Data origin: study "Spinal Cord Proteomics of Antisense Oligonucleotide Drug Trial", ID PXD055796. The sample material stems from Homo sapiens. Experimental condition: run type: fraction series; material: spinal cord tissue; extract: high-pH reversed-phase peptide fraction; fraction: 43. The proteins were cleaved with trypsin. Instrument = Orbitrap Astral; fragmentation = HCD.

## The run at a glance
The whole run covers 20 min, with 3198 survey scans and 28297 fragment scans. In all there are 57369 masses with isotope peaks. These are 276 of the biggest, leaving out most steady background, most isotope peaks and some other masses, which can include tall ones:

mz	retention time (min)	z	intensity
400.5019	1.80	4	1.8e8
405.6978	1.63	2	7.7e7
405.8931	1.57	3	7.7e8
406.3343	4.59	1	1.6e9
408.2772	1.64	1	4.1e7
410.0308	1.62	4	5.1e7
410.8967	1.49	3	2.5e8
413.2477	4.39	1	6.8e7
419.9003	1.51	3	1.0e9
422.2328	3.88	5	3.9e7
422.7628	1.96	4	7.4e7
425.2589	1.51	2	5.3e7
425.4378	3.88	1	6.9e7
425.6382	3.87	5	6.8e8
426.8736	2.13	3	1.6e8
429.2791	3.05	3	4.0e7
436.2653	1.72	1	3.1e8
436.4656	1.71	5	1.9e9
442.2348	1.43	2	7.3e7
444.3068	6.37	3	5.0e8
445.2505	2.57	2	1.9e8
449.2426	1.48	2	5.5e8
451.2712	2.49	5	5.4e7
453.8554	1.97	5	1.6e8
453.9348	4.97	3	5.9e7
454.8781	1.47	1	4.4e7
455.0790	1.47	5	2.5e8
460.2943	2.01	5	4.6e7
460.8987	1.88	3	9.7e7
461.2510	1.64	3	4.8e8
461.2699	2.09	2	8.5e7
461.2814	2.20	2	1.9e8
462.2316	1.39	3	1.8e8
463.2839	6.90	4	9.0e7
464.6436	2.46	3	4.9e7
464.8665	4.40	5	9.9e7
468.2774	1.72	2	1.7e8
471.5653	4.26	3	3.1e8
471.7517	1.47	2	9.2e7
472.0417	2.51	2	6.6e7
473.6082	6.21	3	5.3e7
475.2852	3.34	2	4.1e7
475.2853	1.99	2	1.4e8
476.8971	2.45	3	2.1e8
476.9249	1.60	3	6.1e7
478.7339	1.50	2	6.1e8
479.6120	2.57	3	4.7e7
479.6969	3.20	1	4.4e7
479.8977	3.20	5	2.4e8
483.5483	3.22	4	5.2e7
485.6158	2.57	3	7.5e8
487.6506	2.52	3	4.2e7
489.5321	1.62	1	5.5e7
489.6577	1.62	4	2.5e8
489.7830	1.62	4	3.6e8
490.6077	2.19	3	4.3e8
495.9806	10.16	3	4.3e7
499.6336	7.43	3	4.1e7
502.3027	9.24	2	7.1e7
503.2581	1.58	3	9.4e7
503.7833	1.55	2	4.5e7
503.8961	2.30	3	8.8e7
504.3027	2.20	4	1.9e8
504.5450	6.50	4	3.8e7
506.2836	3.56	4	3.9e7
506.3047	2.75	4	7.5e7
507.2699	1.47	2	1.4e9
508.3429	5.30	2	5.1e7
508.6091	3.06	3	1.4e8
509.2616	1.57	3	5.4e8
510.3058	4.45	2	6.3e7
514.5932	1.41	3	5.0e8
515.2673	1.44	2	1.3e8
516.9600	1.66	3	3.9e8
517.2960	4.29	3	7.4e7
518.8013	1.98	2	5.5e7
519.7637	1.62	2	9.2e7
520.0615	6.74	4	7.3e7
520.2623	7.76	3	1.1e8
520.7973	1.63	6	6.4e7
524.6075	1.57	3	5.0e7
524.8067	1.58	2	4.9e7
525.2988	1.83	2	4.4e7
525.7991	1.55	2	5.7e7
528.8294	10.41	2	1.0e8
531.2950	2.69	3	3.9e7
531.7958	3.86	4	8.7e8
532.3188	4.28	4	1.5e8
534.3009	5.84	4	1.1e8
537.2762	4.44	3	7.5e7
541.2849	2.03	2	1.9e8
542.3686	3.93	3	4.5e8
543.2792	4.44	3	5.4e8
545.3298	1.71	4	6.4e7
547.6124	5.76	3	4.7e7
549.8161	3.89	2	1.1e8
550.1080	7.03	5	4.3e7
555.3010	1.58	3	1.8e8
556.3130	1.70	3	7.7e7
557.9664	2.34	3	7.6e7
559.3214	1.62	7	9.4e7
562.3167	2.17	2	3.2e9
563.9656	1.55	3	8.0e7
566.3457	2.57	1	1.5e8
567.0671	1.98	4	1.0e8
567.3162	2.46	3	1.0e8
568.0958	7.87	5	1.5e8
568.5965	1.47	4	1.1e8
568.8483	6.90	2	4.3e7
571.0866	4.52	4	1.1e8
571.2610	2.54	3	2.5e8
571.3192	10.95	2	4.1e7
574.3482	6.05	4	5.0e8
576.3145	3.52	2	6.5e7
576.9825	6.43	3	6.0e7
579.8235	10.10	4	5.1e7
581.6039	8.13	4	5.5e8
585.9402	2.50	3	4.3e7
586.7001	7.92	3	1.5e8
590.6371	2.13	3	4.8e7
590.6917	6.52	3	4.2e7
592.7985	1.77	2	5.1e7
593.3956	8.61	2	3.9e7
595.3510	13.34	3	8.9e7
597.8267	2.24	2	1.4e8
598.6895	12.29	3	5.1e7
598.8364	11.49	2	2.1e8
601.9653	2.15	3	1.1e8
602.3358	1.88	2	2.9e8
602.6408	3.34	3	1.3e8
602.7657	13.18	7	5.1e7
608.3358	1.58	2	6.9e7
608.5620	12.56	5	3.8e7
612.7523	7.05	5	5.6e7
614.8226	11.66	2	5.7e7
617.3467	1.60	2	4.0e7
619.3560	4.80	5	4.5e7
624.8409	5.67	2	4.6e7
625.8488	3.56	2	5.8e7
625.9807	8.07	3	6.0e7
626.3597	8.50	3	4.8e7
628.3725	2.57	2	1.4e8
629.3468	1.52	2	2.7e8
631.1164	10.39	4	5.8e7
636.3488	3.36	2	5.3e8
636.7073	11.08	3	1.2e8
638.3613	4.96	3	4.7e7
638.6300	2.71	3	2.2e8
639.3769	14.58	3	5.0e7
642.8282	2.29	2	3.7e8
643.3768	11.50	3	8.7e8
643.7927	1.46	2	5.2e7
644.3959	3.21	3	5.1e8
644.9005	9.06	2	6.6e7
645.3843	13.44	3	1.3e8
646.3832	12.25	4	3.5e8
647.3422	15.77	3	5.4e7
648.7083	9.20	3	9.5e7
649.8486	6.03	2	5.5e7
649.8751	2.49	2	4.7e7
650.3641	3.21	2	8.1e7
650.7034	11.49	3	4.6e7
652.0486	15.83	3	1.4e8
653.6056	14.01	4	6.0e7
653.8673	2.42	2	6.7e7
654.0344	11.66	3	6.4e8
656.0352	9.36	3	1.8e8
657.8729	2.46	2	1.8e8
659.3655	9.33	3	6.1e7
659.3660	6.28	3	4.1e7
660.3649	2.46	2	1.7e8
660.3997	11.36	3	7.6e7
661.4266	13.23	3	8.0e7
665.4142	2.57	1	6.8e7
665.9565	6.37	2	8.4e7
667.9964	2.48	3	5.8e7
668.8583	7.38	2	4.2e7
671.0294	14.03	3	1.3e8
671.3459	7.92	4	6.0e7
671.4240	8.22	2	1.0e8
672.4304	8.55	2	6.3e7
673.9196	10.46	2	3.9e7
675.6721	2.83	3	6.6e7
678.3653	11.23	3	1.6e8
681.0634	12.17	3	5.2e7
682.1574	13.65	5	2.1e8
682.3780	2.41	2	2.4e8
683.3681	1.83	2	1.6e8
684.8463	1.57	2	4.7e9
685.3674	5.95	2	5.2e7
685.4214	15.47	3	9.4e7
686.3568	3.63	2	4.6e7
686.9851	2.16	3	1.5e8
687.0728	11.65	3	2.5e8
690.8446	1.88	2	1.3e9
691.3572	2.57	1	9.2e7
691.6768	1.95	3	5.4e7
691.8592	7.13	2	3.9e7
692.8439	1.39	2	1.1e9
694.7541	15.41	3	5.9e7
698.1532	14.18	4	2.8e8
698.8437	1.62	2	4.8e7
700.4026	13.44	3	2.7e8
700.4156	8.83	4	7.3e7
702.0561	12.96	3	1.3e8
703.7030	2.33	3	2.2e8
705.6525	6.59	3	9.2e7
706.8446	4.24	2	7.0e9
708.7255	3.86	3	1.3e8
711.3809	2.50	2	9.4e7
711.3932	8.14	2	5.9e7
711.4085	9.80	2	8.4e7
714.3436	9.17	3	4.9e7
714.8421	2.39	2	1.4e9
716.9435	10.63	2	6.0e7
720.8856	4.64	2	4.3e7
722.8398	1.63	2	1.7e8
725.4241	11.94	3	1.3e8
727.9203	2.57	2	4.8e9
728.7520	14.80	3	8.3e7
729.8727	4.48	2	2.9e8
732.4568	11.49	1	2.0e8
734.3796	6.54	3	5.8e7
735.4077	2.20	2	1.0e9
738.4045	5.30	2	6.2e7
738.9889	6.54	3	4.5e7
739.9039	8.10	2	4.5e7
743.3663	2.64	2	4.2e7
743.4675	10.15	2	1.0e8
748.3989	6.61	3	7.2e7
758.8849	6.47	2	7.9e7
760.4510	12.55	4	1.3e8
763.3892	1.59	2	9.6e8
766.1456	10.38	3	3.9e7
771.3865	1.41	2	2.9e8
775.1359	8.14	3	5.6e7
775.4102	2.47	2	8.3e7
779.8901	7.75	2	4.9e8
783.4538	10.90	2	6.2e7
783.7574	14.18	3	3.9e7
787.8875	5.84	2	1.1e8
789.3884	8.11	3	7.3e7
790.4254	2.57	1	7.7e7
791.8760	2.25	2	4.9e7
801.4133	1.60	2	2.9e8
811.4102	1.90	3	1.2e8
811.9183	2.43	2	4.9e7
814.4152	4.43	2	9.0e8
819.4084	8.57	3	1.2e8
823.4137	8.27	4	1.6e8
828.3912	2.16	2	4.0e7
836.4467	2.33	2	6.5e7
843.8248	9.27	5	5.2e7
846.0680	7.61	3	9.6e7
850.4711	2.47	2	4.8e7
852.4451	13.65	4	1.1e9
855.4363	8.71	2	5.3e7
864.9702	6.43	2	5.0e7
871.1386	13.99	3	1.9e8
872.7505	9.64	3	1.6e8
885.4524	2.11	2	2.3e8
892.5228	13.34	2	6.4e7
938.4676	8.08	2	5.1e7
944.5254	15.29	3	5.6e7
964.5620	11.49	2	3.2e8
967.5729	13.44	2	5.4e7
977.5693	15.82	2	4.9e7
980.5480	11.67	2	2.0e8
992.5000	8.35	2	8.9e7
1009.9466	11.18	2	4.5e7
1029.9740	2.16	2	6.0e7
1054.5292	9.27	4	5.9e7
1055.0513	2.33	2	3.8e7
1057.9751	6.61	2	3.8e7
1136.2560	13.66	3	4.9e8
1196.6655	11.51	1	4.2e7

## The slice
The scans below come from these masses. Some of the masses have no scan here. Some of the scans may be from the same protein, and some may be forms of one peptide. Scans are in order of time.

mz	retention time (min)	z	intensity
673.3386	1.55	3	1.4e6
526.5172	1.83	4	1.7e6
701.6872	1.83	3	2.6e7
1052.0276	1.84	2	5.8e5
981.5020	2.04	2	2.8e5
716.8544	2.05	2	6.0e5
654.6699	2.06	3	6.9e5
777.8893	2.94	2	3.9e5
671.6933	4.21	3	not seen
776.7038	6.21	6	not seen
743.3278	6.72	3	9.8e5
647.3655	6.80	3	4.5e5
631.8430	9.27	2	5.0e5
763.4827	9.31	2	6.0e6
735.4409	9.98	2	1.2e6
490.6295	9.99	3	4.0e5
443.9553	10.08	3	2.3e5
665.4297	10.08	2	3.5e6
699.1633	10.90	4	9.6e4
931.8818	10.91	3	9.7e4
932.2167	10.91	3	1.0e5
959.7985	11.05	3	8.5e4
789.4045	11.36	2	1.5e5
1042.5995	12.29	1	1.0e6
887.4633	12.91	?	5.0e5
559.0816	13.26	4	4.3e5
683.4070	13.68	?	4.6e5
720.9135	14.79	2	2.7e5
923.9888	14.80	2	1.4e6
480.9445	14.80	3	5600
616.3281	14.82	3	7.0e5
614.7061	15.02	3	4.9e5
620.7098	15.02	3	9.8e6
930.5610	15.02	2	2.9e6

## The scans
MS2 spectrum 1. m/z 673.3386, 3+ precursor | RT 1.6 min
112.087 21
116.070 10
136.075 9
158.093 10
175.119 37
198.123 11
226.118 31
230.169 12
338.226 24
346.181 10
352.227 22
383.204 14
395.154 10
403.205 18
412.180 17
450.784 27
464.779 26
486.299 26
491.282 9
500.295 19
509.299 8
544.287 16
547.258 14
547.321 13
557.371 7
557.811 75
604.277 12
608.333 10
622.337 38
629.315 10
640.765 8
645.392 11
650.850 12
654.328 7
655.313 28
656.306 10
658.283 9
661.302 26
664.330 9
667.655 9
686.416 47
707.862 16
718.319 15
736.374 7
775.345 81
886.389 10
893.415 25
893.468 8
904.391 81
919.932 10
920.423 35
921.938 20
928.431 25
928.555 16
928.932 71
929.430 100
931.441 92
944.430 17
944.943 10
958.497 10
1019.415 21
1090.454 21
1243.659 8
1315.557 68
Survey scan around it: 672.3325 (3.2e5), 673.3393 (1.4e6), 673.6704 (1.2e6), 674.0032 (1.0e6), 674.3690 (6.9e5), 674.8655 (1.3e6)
Peptide call: [TMTpro]-RLEPQADEGGGGGSGGGGR
P(correct): 99%
Matched peaks:
175.119 y1
346.181 y4
403.205 y5
547.258 y7
604.277 y8
661.302 y9
718.319 y10
775.345 y11
904.391 y12
1019.415 y13
1090.454 y14
1315.557 y16
658.283 y16²⁺
352.227 b3²⁺
928.555 b5
464.779 b5²⁺
500.295 b6²⁺
557.811 b7²⁺
1243.659 b8
622.337 b8²⁺
650.850 b9²⁺
707.862 b11²⁺
736.374 b12²⁺
158.093 y1-NH3
886.389 y12-H2O
557.371 b2-NH3
686.416 b3-NH3
667.655 prec-NH3³⁺
198.123 int. PQ-CO
226.118 int. PQ
412.180 int. PQAD
112.087 Imm-R-NH3

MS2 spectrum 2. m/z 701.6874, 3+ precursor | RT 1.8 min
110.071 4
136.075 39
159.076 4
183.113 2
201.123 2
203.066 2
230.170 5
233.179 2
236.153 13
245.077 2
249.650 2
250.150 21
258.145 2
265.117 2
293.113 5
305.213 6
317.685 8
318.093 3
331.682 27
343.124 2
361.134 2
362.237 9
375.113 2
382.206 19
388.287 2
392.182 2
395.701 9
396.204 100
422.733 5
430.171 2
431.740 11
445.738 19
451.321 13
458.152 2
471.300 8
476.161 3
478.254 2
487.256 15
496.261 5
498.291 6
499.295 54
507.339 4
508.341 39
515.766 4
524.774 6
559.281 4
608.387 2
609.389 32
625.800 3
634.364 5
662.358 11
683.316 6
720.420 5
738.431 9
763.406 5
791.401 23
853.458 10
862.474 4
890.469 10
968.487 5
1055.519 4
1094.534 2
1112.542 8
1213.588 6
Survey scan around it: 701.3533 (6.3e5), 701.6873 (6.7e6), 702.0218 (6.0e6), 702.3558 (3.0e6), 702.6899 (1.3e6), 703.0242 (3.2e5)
Peptide call: [TMTpro]-GHYEVTGSDDETGK[TMTpro]
P(correct): 99%
Matched peaks:
451.321 y1
508.341 y2
609.389 y3
738.431 y4
853.458 y5
968.487 y6
1055.519 y7
1112.542 y8
1213.588 y9
362.237 b1
499.295 b2
250.150 b2²⁺
662.358 b3
331.682 b3²⁺
791.401 b4
396.204 b4²⁺
890.469 b5
445.738 b5²⁺
496.261 b6²⁺
524.774 b7²⁺
625.800 b9²⁺
683.316 b10²⁺
720.420 y4-H2O
1094.534 y8-H2O
487.256 b6-H2O²⁺
515.766 b7-H2O²⁺
559.281 b8-H2O²⁺
471.300 a2
634.364 a3
763.406 a4
862.474 a5
159.076 int. TG
183.113 int. VT-H2O
201.123 int. VT
203.066 int. SD
245.077 int. DE
258.145 int. VTG
265.117 int. YE-CO
293.113 int. YE
318.093 int. SDD
361.134 int. TGSD
375.113 int. GSDD
392.182 int. YEV
430.171 int. HYE
110.071 Imm-H
136.075 Imm-Y
305.213 tag ion

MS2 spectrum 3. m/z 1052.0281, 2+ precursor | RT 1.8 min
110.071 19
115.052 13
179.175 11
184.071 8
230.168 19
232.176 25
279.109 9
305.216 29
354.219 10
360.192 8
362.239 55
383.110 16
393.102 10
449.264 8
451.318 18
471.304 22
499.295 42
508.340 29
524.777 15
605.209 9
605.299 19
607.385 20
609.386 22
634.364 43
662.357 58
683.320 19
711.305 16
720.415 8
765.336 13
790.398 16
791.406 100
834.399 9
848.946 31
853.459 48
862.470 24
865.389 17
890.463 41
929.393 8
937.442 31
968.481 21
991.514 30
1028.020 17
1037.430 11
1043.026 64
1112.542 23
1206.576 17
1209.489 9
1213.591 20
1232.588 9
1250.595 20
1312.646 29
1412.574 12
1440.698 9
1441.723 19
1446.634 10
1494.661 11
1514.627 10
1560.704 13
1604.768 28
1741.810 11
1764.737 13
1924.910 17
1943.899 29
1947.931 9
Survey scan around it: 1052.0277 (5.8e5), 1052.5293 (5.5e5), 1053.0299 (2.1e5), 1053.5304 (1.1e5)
Same neutral mass as scan 2, at another charge and at about the same time. Shared peaks include scan 2's b10²⁺, y1, y2, y3, y5, y6, y8 and y9.
Peptide call: [TMTpro]-GHYEVTGSDDETGK[TMTpro]
P(correct): 99%
Matched peaks:
451.318 y1
508.340 y2
609.386 y3
853.459 y5
968.481 y6
1112.542 y8
1213.591 y9
1312.646 y10
1441.723 y11
1604.768 y12
1741.810 y13
362.239 b1
499.295 b2
662.357 b3
791.406 b4
890.463 b5
991.514 b6
524.777 b7²⁺
1250.595 b9
683.320 b10²⁺
1494.661 b11
720.415 y4-H2O
1232.588 b9-H2O
471.304 a2
634.364 a3
862.470 a5
1043.026 prec-H2O²⁺
110.071 Imm-H
305.216 tag ion

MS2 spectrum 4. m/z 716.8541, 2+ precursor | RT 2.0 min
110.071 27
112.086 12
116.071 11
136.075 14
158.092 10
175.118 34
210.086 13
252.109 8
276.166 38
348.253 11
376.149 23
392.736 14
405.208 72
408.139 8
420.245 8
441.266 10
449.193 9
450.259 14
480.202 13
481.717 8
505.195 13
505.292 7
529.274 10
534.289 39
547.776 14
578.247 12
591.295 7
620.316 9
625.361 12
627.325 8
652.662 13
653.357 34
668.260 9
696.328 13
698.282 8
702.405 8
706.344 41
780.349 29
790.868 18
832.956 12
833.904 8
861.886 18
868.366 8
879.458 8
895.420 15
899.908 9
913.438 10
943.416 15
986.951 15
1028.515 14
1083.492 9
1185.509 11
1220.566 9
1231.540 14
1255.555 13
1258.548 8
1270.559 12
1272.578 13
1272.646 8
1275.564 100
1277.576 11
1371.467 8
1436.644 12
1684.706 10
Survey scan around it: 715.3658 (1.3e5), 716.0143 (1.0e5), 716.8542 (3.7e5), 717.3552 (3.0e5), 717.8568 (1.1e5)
Peptide call: [TMTpro]-ANYPYDETR
P(correct): 99%
Matched peaks:
175.118 y1
276.166 y2
405.208 y3
780.349 y6
943.416 y7
653.357 b3
158.092 y1-NH3
252.109 y4-NH3²⁺
348.253 a1
625.361 a3
376.149 int. PYD
408.139 int. YDE
505.195 int. PYDE
112.086 Imm-R-NH3
136.075 Imm-Y

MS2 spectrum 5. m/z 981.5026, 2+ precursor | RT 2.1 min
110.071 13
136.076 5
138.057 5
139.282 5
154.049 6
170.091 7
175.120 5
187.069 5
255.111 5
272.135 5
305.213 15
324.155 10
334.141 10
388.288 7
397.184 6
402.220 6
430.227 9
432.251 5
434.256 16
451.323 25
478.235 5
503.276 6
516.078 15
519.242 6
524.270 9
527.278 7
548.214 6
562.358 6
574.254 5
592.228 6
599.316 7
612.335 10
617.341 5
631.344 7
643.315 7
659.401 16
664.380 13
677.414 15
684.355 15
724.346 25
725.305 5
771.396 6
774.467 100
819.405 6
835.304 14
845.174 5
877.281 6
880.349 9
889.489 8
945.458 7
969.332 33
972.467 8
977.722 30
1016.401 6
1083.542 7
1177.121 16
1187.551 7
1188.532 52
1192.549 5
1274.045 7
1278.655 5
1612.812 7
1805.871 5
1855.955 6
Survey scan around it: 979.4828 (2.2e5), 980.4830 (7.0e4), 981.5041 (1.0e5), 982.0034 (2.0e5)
Peptide call: [TMTpro]-ESYSSSQDPPEK[TMTpro]
P(correct): 99%
Matched peaks:
451.323 y1
677.414 y3
774.467 y4
889.489 y5
1278.655 y9
434.256 b1
684.355 b3
771.396 b4
945.458 b6
1188.532 b8
562.358 y2-H2O
659.401 y3-H2O
503.276 b2-H2O
324.155 int. PPE
136.076 Imm-Y
305.213 tag ion

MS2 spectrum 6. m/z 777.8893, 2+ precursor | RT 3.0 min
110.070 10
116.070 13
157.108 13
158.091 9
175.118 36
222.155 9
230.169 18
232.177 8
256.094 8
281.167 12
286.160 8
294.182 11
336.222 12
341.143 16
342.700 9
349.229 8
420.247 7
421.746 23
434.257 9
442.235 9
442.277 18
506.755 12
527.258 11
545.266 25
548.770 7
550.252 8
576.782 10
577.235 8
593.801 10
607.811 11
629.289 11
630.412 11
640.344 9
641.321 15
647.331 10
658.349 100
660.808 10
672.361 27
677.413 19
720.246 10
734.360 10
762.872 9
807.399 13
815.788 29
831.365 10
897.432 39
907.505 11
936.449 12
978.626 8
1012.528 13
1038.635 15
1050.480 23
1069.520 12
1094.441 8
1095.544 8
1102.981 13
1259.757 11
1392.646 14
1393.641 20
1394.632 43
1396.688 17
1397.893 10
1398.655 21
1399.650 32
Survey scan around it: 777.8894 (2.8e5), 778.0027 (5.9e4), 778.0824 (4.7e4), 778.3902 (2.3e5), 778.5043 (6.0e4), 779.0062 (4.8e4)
Peptide call: [TMTpro]-AENYDIPSADR
P(correct): 98%
Matched peaks:
175.118 y1
545.266 y5
658.349 y6
936.449 y8
1050.480 y9
897.432 b5
157.108 y1-H2O
158.091 y1-NH3
527.258 y5-H2O
640.344 y6-H2O
641.321 y6-NH3

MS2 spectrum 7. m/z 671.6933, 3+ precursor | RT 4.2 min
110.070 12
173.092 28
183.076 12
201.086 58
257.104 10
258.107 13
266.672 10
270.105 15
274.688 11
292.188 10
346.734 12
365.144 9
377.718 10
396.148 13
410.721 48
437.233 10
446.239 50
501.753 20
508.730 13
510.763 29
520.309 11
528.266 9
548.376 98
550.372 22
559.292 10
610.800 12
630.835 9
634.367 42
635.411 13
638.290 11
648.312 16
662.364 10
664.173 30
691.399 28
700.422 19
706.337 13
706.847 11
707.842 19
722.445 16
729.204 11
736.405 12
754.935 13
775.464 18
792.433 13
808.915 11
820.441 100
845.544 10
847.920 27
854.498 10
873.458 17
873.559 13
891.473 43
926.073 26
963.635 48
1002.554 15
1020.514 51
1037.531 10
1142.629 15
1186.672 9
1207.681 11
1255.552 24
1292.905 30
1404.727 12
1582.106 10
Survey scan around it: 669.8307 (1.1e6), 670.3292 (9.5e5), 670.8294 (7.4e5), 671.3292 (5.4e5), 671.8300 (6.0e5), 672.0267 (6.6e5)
Peptide call: [TMTpro]-SLEGEAEAEASSPK[TMTpro]
P(correct): 99%
Matched peaks:
548.376 y2
274.688 y2²⁺
635.411 y3
722.445 y4
634.367 b3
691.399 b4
820.441 b5
891.473 b6
1020.514 b7
775.464 y5-H2O
873.458 b6-H2O

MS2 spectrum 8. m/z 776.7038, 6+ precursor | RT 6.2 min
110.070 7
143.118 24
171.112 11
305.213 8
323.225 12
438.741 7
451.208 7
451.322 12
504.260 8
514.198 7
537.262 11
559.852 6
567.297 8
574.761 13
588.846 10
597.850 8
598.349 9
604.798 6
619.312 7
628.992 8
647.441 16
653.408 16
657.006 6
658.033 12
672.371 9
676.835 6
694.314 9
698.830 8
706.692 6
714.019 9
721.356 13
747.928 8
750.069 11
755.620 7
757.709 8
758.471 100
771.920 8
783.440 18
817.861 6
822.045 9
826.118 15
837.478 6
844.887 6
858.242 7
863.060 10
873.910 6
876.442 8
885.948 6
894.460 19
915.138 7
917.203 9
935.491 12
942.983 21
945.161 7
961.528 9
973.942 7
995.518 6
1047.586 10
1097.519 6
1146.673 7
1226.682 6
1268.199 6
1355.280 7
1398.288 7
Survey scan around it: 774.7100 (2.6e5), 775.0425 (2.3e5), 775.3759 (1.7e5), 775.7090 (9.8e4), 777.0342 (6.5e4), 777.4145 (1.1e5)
Peptide call: no confident match

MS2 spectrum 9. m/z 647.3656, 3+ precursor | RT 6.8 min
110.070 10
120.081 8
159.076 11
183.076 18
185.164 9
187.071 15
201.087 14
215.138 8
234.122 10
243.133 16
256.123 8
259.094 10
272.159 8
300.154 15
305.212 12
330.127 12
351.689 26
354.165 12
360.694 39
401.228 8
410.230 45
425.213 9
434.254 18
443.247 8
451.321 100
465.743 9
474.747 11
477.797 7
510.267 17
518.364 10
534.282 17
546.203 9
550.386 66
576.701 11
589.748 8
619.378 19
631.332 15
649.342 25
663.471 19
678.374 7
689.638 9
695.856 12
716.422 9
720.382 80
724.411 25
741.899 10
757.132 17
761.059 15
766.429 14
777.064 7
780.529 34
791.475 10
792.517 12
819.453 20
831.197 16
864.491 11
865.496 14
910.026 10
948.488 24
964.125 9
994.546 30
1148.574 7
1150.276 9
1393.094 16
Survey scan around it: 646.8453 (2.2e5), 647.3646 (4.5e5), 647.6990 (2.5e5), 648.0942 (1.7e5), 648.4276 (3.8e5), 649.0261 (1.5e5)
Peptide call: [TMTpro]-EAGSAVEAEELVK[TMTpro]
P(correct): 99%
Matched peaks:
451.321 y1
550.386 y2
663.471 y3
792.517 y4
434.254 b1
649.342 b4
720.382 b5
819.453 b6
948.488 b7
1148.574 b9
631.332 b4-H2O
300.154 int. AVE
330.127 int. EAE
305.212 tag ion

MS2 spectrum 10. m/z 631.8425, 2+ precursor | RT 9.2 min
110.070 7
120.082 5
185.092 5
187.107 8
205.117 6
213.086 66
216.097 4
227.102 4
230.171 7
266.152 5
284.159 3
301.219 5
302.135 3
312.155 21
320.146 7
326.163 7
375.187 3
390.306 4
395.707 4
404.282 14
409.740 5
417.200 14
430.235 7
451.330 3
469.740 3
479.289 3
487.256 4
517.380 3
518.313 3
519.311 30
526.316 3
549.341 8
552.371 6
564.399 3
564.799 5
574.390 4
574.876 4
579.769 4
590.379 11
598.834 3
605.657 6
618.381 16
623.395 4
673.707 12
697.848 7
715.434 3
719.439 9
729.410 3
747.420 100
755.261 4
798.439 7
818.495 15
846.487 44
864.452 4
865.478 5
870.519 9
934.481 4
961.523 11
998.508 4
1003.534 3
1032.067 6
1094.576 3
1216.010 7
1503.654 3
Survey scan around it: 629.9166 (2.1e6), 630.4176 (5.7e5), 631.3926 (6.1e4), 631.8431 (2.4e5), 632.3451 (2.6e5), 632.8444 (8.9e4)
Peptide call: [TMTpro]-VDVEVPDVS
P(correct): 99%
Matched peaks:
205.117 y2
320.146 y3
417.200 y4
404.282 b1
519.311 b2
618.381 b3
747.420 b4
846.487 b5
187.107 y2-H2O
302.135 y3-H2O
729.410 b4-H2O
590.379 a3
818.495 a5
185.092 int. PD-CO
213.086 int. PD
312.155 int. VPD

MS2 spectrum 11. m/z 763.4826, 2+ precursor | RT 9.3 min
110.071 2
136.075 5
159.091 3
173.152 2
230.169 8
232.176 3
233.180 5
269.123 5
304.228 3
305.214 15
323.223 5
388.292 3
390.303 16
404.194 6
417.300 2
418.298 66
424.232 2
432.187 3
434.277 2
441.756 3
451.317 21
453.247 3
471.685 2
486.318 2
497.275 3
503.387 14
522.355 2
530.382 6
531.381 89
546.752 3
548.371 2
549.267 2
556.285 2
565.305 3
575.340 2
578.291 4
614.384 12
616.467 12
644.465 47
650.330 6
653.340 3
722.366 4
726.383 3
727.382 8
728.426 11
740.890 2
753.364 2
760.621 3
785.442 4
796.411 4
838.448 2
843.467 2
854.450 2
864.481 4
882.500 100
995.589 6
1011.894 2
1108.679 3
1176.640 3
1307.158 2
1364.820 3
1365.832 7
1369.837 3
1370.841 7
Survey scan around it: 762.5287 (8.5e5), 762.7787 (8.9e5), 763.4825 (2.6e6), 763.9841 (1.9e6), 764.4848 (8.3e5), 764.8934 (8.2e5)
Peptide call: [TMTpro]-LLIPGNYK[TMTpro]
P(correct): 99%
Matched peaks:
451.317 y1
614.384 y2
728.426 y3
785.442 y4
882.500 y5
441.756 y5²⁺
995.589 y6
1108.679 y7
418.298 b1
531.381 b2
644.465 b3
390.303 a1
503.387 a2
616.467 a3
269.123 int. PGN
432.187 int. PGNY
136.075 Imm-Y
305.214 tag ion

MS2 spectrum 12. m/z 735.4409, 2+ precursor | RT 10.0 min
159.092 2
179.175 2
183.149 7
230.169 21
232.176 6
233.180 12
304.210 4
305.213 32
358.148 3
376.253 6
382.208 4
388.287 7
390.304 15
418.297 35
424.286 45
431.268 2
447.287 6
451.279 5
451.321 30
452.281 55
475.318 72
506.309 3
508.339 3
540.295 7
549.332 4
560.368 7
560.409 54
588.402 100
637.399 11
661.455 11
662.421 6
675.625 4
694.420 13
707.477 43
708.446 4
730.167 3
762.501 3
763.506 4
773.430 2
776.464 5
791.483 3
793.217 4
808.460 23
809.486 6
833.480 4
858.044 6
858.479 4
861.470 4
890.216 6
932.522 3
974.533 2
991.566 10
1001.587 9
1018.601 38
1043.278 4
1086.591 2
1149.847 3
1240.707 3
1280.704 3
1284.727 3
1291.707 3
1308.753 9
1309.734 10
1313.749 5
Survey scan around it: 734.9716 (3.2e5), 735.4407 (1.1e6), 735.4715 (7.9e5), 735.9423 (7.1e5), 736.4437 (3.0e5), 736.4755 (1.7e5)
Peptide call: [TMTpro]-FPINGWK[TMTpro]
P(correct): 99%
Matched peaks:
451.321 y1
637.399 y2
694.420 y3
808.460 y4
1018.601 y6
452.281 b1
549.332 b2
662.421 b3
776.464 b4
833.480 b5
1001.587 y6-NH3
424.286 a1
358.148 int. NGW
382.208 int. PING
159.092 Imm-W
305.213 tag ion

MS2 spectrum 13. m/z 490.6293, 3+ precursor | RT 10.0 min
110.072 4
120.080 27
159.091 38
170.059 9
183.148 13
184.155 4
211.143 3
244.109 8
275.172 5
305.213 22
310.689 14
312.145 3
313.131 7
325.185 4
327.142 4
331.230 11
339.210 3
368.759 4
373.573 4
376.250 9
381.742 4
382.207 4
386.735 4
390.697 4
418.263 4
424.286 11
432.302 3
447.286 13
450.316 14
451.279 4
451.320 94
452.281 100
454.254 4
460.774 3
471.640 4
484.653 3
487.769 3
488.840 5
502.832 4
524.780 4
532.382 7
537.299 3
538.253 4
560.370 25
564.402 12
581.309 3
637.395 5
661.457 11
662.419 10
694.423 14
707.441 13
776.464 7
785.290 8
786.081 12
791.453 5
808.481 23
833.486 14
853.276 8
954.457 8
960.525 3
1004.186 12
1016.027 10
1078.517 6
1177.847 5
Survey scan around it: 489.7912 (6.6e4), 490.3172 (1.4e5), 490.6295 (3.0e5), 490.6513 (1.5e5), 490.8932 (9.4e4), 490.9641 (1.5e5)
The same neutral mass as scan 12, in a different charge state and at about the same time. The peaks in common include scan 12's b1, b3, b4, b5, y1, y2 and y3.
Peptide call: [TMTpro]-FPINGWK[TMTpro]
P(correct): 95%
Matched peaks:
451.320 y1
637.395 y2
694.423 y3
452.281 b1
662.419 b3
776.464 b4
833.486 b5
310.689 y2-NH3²⁺
791.453 y4-NH3
424.286 a1
183.148 int. PI-CO
211.143 int. PI
244.109 int. GW
325.185 int. PIN
382.207 int. PING
120.080 Imm-F
159.091 Imm-W
305.213 tag ion

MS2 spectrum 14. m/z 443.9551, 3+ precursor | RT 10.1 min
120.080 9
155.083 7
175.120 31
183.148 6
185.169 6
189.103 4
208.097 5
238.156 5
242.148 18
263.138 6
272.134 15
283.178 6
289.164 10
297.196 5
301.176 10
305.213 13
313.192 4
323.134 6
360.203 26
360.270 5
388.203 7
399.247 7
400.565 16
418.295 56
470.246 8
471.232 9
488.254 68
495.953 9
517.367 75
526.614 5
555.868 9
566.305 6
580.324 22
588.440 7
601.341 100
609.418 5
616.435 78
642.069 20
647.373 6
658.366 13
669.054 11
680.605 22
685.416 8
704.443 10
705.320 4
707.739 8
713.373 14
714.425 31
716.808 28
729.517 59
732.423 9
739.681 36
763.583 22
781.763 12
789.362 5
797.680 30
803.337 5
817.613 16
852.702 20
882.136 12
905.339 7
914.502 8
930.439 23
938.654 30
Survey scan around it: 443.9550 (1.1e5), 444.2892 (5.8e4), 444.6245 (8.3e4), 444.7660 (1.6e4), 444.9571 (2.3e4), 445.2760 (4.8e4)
Peptide call: [TMTpro]-LVVLLQANR
P(correct): 99%
Matched peaks:
175.120 y1
289.164 y2
360.203 y3
488.254 y4
601.341 y5
301.176 y5²⁺
714.425 y6
418.295 b1
517.367 b2
616.435 b3
729.517 b4
272.134 y2-NH3
470.246 y4-H2O
471.232 y4-NH3
588.440 a3
242.148 int. LQ
305.213 tag ion

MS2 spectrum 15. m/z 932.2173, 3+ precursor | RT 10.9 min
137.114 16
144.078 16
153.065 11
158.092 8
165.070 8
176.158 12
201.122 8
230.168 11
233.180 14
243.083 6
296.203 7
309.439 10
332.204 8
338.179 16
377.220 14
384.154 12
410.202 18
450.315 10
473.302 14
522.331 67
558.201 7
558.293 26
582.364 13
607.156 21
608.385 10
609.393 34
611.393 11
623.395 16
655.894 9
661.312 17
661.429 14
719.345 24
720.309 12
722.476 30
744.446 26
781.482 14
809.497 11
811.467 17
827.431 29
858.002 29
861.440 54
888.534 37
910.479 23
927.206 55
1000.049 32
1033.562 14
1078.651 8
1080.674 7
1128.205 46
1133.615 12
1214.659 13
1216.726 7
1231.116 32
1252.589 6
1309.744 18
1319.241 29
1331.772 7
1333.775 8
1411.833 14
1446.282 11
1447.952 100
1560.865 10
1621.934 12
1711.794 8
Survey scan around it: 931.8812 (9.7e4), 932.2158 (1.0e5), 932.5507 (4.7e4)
Peptide call: [TMTpro]-FGIAAK[TMTpro]YQLDPTASISAK[TMTpro] as its M+1 isotope
P(correct): 65%
Matched peaks:
609.393 y3
722.476 y4
809.497 y5
1078.651 y8
744.446 b8²⁺

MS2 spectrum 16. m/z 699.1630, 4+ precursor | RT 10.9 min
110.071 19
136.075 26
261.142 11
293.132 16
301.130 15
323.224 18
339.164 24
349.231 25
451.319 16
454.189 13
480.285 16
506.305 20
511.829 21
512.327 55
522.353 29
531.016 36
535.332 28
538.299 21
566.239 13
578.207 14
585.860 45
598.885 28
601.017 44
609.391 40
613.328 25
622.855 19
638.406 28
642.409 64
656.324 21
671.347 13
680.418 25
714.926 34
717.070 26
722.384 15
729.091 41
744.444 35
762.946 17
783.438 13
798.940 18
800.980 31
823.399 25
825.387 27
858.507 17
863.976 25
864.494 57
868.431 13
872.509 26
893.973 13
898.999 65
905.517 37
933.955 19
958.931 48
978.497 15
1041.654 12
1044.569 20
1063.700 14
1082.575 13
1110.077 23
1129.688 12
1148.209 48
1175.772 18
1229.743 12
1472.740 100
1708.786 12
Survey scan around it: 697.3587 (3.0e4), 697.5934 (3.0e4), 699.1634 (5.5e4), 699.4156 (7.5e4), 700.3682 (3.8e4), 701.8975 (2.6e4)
Peptide call: [TMTpro]-FGIAAK[TMTpro]YQLDPTASISAK[TMTpro]
P(correct): 90%
Matched peaks:
451.319 y1
522.353 y2
609.391 y3
598.885 b6²⁺
680.418 b7²⁺
744.444 b8²⁺
800.980 b9²⁺
858.507 b10²⁺
136.075 Imm-Y

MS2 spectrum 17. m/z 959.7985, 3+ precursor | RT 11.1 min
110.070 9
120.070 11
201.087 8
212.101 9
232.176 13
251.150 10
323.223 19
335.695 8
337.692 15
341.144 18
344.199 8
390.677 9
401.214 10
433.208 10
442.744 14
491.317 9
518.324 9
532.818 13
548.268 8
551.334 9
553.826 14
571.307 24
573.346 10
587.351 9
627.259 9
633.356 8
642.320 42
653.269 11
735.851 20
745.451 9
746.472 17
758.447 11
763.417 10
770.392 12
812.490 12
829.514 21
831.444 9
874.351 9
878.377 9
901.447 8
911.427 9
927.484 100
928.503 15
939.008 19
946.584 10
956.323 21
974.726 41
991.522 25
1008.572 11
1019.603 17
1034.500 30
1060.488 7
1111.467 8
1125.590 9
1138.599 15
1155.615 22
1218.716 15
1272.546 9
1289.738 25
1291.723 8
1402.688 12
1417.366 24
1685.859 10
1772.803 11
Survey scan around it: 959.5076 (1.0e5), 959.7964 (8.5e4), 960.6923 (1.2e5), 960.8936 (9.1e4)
Peptide call: [TMTpro]-GLEPGVFTLAEEDDEAEGAPGSPER as its M+1 isotope
P(correct): 55%
Matched peaks:
401.214 y3
642.320 y6
770.392 y8
758.447 b5
1218.716 b9
1289.738 b10

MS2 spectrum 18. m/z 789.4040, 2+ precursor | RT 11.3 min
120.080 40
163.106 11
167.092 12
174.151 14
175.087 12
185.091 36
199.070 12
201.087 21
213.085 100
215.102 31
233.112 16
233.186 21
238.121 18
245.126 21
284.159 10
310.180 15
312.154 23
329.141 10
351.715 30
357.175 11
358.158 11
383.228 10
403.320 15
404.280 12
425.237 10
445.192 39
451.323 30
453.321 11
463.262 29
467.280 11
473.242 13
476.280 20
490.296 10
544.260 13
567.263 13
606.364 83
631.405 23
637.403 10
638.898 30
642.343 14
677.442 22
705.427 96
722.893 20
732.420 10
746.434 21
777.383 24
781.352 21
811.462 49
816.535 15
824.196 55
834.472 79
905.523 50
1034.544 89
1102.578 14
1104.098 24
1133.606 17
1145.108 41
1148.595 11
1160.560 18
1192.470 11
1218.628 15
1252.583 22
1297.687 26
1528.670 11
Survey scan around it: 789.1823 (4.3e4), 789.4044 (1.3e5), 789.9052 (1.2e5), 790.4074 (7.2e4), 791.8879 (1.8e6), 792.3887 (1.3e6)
Peptide call: [TMTpro]-GPFVEAEVPDVD
P(correct): 99%
Matched peaks:
233.112 y2
445.192 y4
544.260 y5
606.364 b3
705.427 b4
834.472 b5
905.523 b6
1034.544 b7
1133.606 b8
215.102 y2-H2O
312.154 int. VPD
473.242 int. PFVE
120.080 Imm-F

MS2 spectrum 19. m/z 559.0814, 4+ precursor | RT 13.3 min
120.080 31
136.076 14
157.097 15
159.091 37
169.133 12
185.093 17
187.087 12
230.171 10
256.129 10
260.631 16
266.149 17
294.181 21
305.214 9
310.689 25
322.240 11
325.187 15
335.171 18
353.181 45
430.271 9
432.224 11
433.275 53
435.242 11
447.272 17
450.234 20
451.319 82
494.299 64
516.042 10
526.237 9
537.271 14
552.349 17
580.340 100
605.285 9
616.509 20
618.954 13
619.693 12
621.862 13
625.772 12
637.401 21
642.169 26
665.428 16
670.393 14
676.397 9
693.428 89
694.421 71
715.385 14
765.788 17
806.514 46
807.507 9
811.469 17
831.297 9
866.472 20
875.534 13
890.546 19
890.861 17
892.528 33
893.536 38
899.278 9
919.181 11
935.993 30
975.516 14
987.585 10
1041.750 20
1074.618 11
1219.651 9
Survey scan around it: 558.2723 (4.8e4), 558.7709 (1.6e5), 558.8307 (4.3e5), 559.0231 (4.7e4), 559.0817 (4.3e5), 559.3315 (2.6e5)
Peptide call: [TMTpro]-QFLISPPASPPVGWK[TMTpro] as its M+1 isotope
P(correct): 99%
Matched peaks:
451.319 y1
637.401 y2
694.421 y3
890.546 y5
987.585 y6
494.299 y6²⁺
1074.618 y7
621.862 y9²⁺
670.393 y10²⁺
433.275 b1
580.340 b2
693.428 b3
806.514 b4
893.536 b5
310.689 y2-NH3²⁺
676.397 b3-NH3
875.534 b5-H2O
552.349 a2
665.428 a3
157.097 int. VG
185.093 int. SP
256.129 int. PAS
266.149 int. PPA
294.181 int. PPV
353.181 int. SPPA
450.234 int. PPASP
120.080 Imm-F
159.091 Imm-W
305.214 tag ion

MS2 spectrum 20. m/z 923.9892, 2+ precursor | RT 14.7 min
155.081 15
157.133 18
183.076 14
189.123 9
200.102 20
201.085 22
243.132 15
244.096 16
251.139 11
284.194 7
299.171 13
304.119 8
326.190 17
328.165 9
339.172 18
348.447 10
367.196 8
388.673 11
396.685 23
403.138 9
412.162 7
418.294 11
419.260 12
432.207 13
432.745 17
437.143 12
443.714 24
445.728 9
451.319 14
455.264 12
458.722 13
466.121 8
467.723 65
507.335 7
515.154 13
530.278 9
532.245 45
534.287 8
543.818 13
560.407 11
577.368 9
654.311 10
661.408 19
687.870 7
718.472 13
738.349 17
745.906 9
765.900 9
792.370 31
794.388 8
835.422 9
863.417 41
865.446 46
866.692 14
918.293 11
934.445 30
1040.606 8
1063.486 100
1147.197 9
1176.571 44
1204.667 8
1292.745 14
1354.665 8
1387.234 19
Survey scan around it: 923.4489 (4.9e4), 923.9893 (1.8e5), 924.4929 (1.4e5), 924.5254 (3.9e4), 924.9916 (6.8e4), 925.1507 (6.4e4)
Peptide call: [TMTpro]-NEEDAAELVALAQAV
P(correct): 99%
Matched peaks:
189.123 y2
419.260 b1
792.370 b4
863.417 b5
934.445 b6
1063.486 b7
1176.571 b8
299.171 y3-H2O
284.194 int. LVA

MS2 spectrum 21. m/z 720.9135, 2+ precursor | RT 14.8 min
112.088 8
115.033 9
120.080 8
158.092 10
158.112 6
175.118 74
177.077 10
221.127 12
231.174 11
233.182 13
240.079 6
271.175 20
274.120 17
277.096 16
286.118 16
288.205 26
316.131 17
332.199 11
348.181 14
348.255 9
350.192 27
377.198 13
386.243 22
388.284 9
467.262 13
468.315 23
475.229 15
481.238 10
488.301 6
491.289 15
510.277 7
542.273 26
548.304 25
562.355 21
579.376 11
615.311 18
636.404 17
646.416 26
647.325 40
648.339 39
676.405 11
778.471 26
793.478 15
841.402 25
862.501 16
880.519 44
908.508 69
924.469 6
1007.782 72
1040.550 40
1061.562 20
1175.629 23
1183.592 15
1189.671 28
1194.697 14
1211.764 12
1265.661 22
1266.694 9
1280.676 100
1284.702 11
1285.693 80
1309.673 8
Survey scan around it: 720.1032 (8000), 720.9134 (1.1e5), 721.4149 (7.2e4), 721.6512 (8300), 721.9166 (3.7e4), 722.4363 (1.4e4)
Peptide call: [TMTpro]-LDLFSC[Carbamidomethyl]LLR
P(correct): 99%
Matched peaks:
175.118 y1
288.205 y2
648.339 y5
908.508 y7
646.416 b3
793.478 b4
880.519 b5
1040.550 b6
1266.694 b8
158.092 y1-NH3
271.175 y2-NH3
862.501 b5-H2O
112.088 Imm-R-NH3
120.080 Imm-F

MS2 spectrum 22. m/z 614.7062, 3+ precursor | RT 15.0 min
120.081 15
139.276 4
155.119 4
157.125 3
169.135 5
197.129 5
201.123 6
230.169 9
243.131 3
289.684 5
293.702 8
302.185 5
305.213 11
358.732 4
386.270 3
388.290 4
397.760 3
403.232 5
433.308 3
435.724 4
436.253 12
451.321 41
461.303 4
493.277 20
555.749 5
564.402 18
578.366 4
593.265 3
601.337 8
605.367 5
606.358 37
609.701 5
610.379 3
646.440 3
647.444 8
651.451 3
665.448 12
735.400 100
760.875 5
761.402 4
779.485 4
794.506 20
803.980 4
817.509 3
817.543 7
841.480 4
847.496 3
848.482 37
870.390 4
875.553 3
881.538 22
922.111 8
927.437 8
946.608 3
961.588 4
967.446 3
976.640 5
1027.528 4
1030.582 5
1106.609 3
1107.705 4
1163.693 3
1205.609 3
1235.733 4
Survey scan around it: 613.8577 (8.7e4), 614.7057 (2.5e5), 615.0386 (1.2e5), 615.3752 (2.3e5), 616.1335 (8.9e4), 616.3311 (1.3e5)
Peptide call: [TMTpro]-MGIEILSFT[Dehydrated]IK[TMTpro]
P(correct): 70%
Other contenders: [TMTpro]-MGIEILS[Dehydrated]FTIK[TMTpro] [15%]
Too few site-determining ions to place the modification firmly.
Matched peaks (first sequence):
451.321 y1
564.402 y2
647.444 y3
794.506 y4
397.760 y4²⁺
881.538 y5
1107.705 y7
436.253 b1
493.277 b2
606.358 b3
735.400 b4
848.482 b5
433.308 y1-H2O
1030.582 b7-H2O
578.366 a3
197.129 int. T[Dehydrated]I
201.123 int. LS
243.131 int. IE
120.081 Imm-F
305.213 tag ion

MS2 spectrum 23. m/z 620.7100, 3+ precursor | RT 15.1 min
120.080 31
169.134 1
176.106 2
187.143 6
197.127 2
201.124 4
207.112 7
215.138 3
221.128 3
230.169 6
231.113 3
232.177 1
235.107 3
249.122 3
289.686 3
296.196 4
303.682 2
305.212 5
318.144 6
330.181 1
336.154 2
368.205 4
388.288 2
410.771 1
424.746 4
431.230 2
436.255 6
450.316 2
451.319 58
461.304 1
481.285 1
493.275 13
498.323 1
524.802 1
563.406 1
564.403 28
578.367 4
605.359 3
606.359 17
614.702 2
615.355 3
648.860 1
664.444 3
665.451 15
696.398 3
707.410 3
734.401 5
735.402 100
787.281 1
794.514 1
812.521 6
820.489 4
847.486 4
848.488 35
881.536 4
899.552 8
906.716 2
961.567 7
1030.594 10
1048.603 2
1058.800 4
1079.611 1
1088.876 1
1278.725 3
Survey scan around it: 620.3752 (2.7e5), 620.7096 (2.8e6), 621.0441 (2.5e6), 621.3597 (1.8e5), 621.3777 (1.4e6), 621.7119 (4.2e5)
Peptide call: [TMTpro]-MGIEILSFTIK[TMTpro]
P(correct): 99%
Matched peaks:
451.319 y1
564.403 y2
665.451 y3
812.521 y4
899.552 y5
436.255 b1
493.275 b2
606.359 b3
735.402 b4
848.488 b5
961.567 b6
1048.603 b7
794.514 y4-H2O
881.536 y5-H2O
1030.594 b7-H2O
578.367 a3
707.410 a4
820.489 a5
614.702 prec-H2O³⁺
187.143 int. TI-CO
197.127 int. TI-H2O
201.124 int. LS
207.112 int. SF-CO
215.138 int. TI
221.128 int. FT-CO
231.113 int. FT-H2O
235.107 int. SF
249.122 int. FT
318.144 int. SFT-H2O
336.154 int. SFT
120.080 Imm-F
305.212 tag ion

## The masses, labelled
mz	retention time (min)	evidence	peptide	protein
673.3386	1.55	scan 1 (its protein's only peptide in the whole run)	[TMTpro]-RLEPQADEGGGGGSGGGGR	ANO8 (rests on one peptide)
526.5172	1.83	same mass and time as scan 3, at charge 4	[TMTpro]-GHYEVTGSDDETGK[TMTpro]	AHNAK
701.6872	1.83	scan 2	[TMTpro]-GHYEVTGSDDETGK[TMTpro]	AHNAK
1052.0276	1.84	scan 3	[TMTpro]-GHYEVTGSDDETGK[TMTpro]	AHNAK
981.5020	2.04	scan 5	[TMTpro]-ESYSSSQDPPEK[TMTpro]	UBA1
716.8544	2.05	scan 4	[TMTpro]-ANYPYDETR	CPE
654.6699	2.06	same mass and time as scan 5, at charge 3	[TMTpro]-ESYSSSQDPPEK[TMTpro]	UBA1
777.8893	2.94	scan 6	[TMTpro]-AENYDIPSADR	UBA1
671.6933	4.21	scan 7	[TMTpro]-SLEGEAEAEASSPK[TMTpro]	AHNAK
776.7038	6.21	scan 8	unknown	-
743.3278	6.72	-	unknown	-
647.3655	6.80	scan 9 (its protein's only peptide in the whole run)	[TMTpro]-EAGSAVEAEELVK[TMTpro]	CSPG5 (rests on one peptide)
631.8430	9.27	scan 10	[TMTpro]-VDVEVPDVS	AHNAK
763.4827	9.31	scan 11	[TMTpro]-LLIPGNYK[TMTpro]	CPE
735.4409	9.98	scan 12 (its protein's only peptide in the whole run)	[TMTpro]-FPINGWK[TMTpro]	MTMR1 (rests on one peptide)
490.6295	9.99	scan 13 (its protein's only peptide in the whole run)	[TMTpro]-FPINGWK[TMTpro]	MTMR1 (rests on one peptide)
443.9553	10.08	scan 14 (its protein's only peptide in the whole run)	[TMTpro]-LVVLLQANR	ANXA5 (rests on one peptide)
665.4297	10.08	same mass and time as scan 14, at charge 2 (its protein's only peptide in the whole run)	[TMTpro]-LVVLLQANR	ANXA5 (rests on one peptide)
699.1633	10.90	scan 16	[TMTpro]-FGIAAK[TMTpro]YQLDPTASISAK[TMTpro]	VDAC2
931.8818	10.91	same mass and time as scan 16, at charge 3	[TMTpro]-FGIAAK[TMTpro]YQLDPTASISAK[TMTpro]	VDAC2
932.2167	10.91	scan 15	[TMTpro]-FGIAAK[TMTpro]YQLDPTASISAK[TMTpro] as its M+1 isotope (uncertain)	VDAC2, if the peptide is right
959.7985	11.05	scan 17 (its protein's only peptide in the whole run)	[TMTpro]-GLEPGVFTLAEEDDEAEGAPGSPER as its M+1 isotope (uncertain)	ANO8, if the peptide is right (rests on one peptide)
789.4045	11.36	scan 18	[TMTpro]-GPFVEAEVPDVD	AHNAK
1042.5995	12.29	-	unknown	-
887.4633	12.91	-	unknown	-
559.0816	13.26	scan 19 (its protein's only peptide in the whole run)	[TMTpro]-QFLISPPASPPVGWK[TMTpro] as its M+1 isotope	RCAN1 (or a close relative) (rests on one peptide)
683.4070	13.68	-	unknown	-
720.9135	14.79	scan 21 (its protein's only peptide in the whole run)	[TMTpro]-LDLFSC[Carbamidomethyl]LLR	BRINP2 (or a close relative) (rests on one peptide)
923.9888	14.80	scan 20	[TMTpro]-NEEDAAELVALAQAV	UBA1
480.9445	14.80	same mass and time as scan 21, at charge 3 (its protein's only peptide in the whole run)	[TMTpro]-LDLFSC[Carbamidomethyl]LLR	BRINP2 (or a close relative) (rests on one peptide)
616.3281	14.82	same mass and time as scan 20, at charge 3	[TMTpro]-NEEDAAELVALAQAV	UBA1
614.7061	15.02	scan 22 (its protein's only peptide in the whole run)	[TMTpro]-MGIEILSFT[Dehydrated]IK[TMTpro] (uncertain)	FLOT2, if the peptide is right (rests on one peptide)
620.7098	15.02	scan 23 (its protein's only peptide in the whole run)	[TMTpro]-MGIEILSFTIK[TMTpro]	FLOT2 (rests on one peptide)
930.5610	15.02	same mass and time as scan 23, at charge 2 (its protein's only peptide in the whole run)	[TMTpro]-MGIEILSFTIK[TMTpro]	FLOT2 (rests on one peptide)

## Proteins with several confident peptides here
- Scans 2, 3, 7, 10 and 18: 4 peptides of Neuroblast differentiation-associated protein AHNAK (AHNAK, Q09666). These scans cover residues 1290-1298, 1819-1830, 5752-5765 and 5834-5847 of its 5890 residues.
- Scans 4 and 11: 2 peptides of Carboxypeptidase E (CPE, P16870). These scans cover residues 254-262 and 413-420 of its 476 residues.
- Scans 5, 6 and 20: 3 peptides of Ubiquitin-like modifier-activating enzyme 1 (UBA1, P22314). These scans cover residues 351-365, 616-627 and 870-880 of its 1058 residues.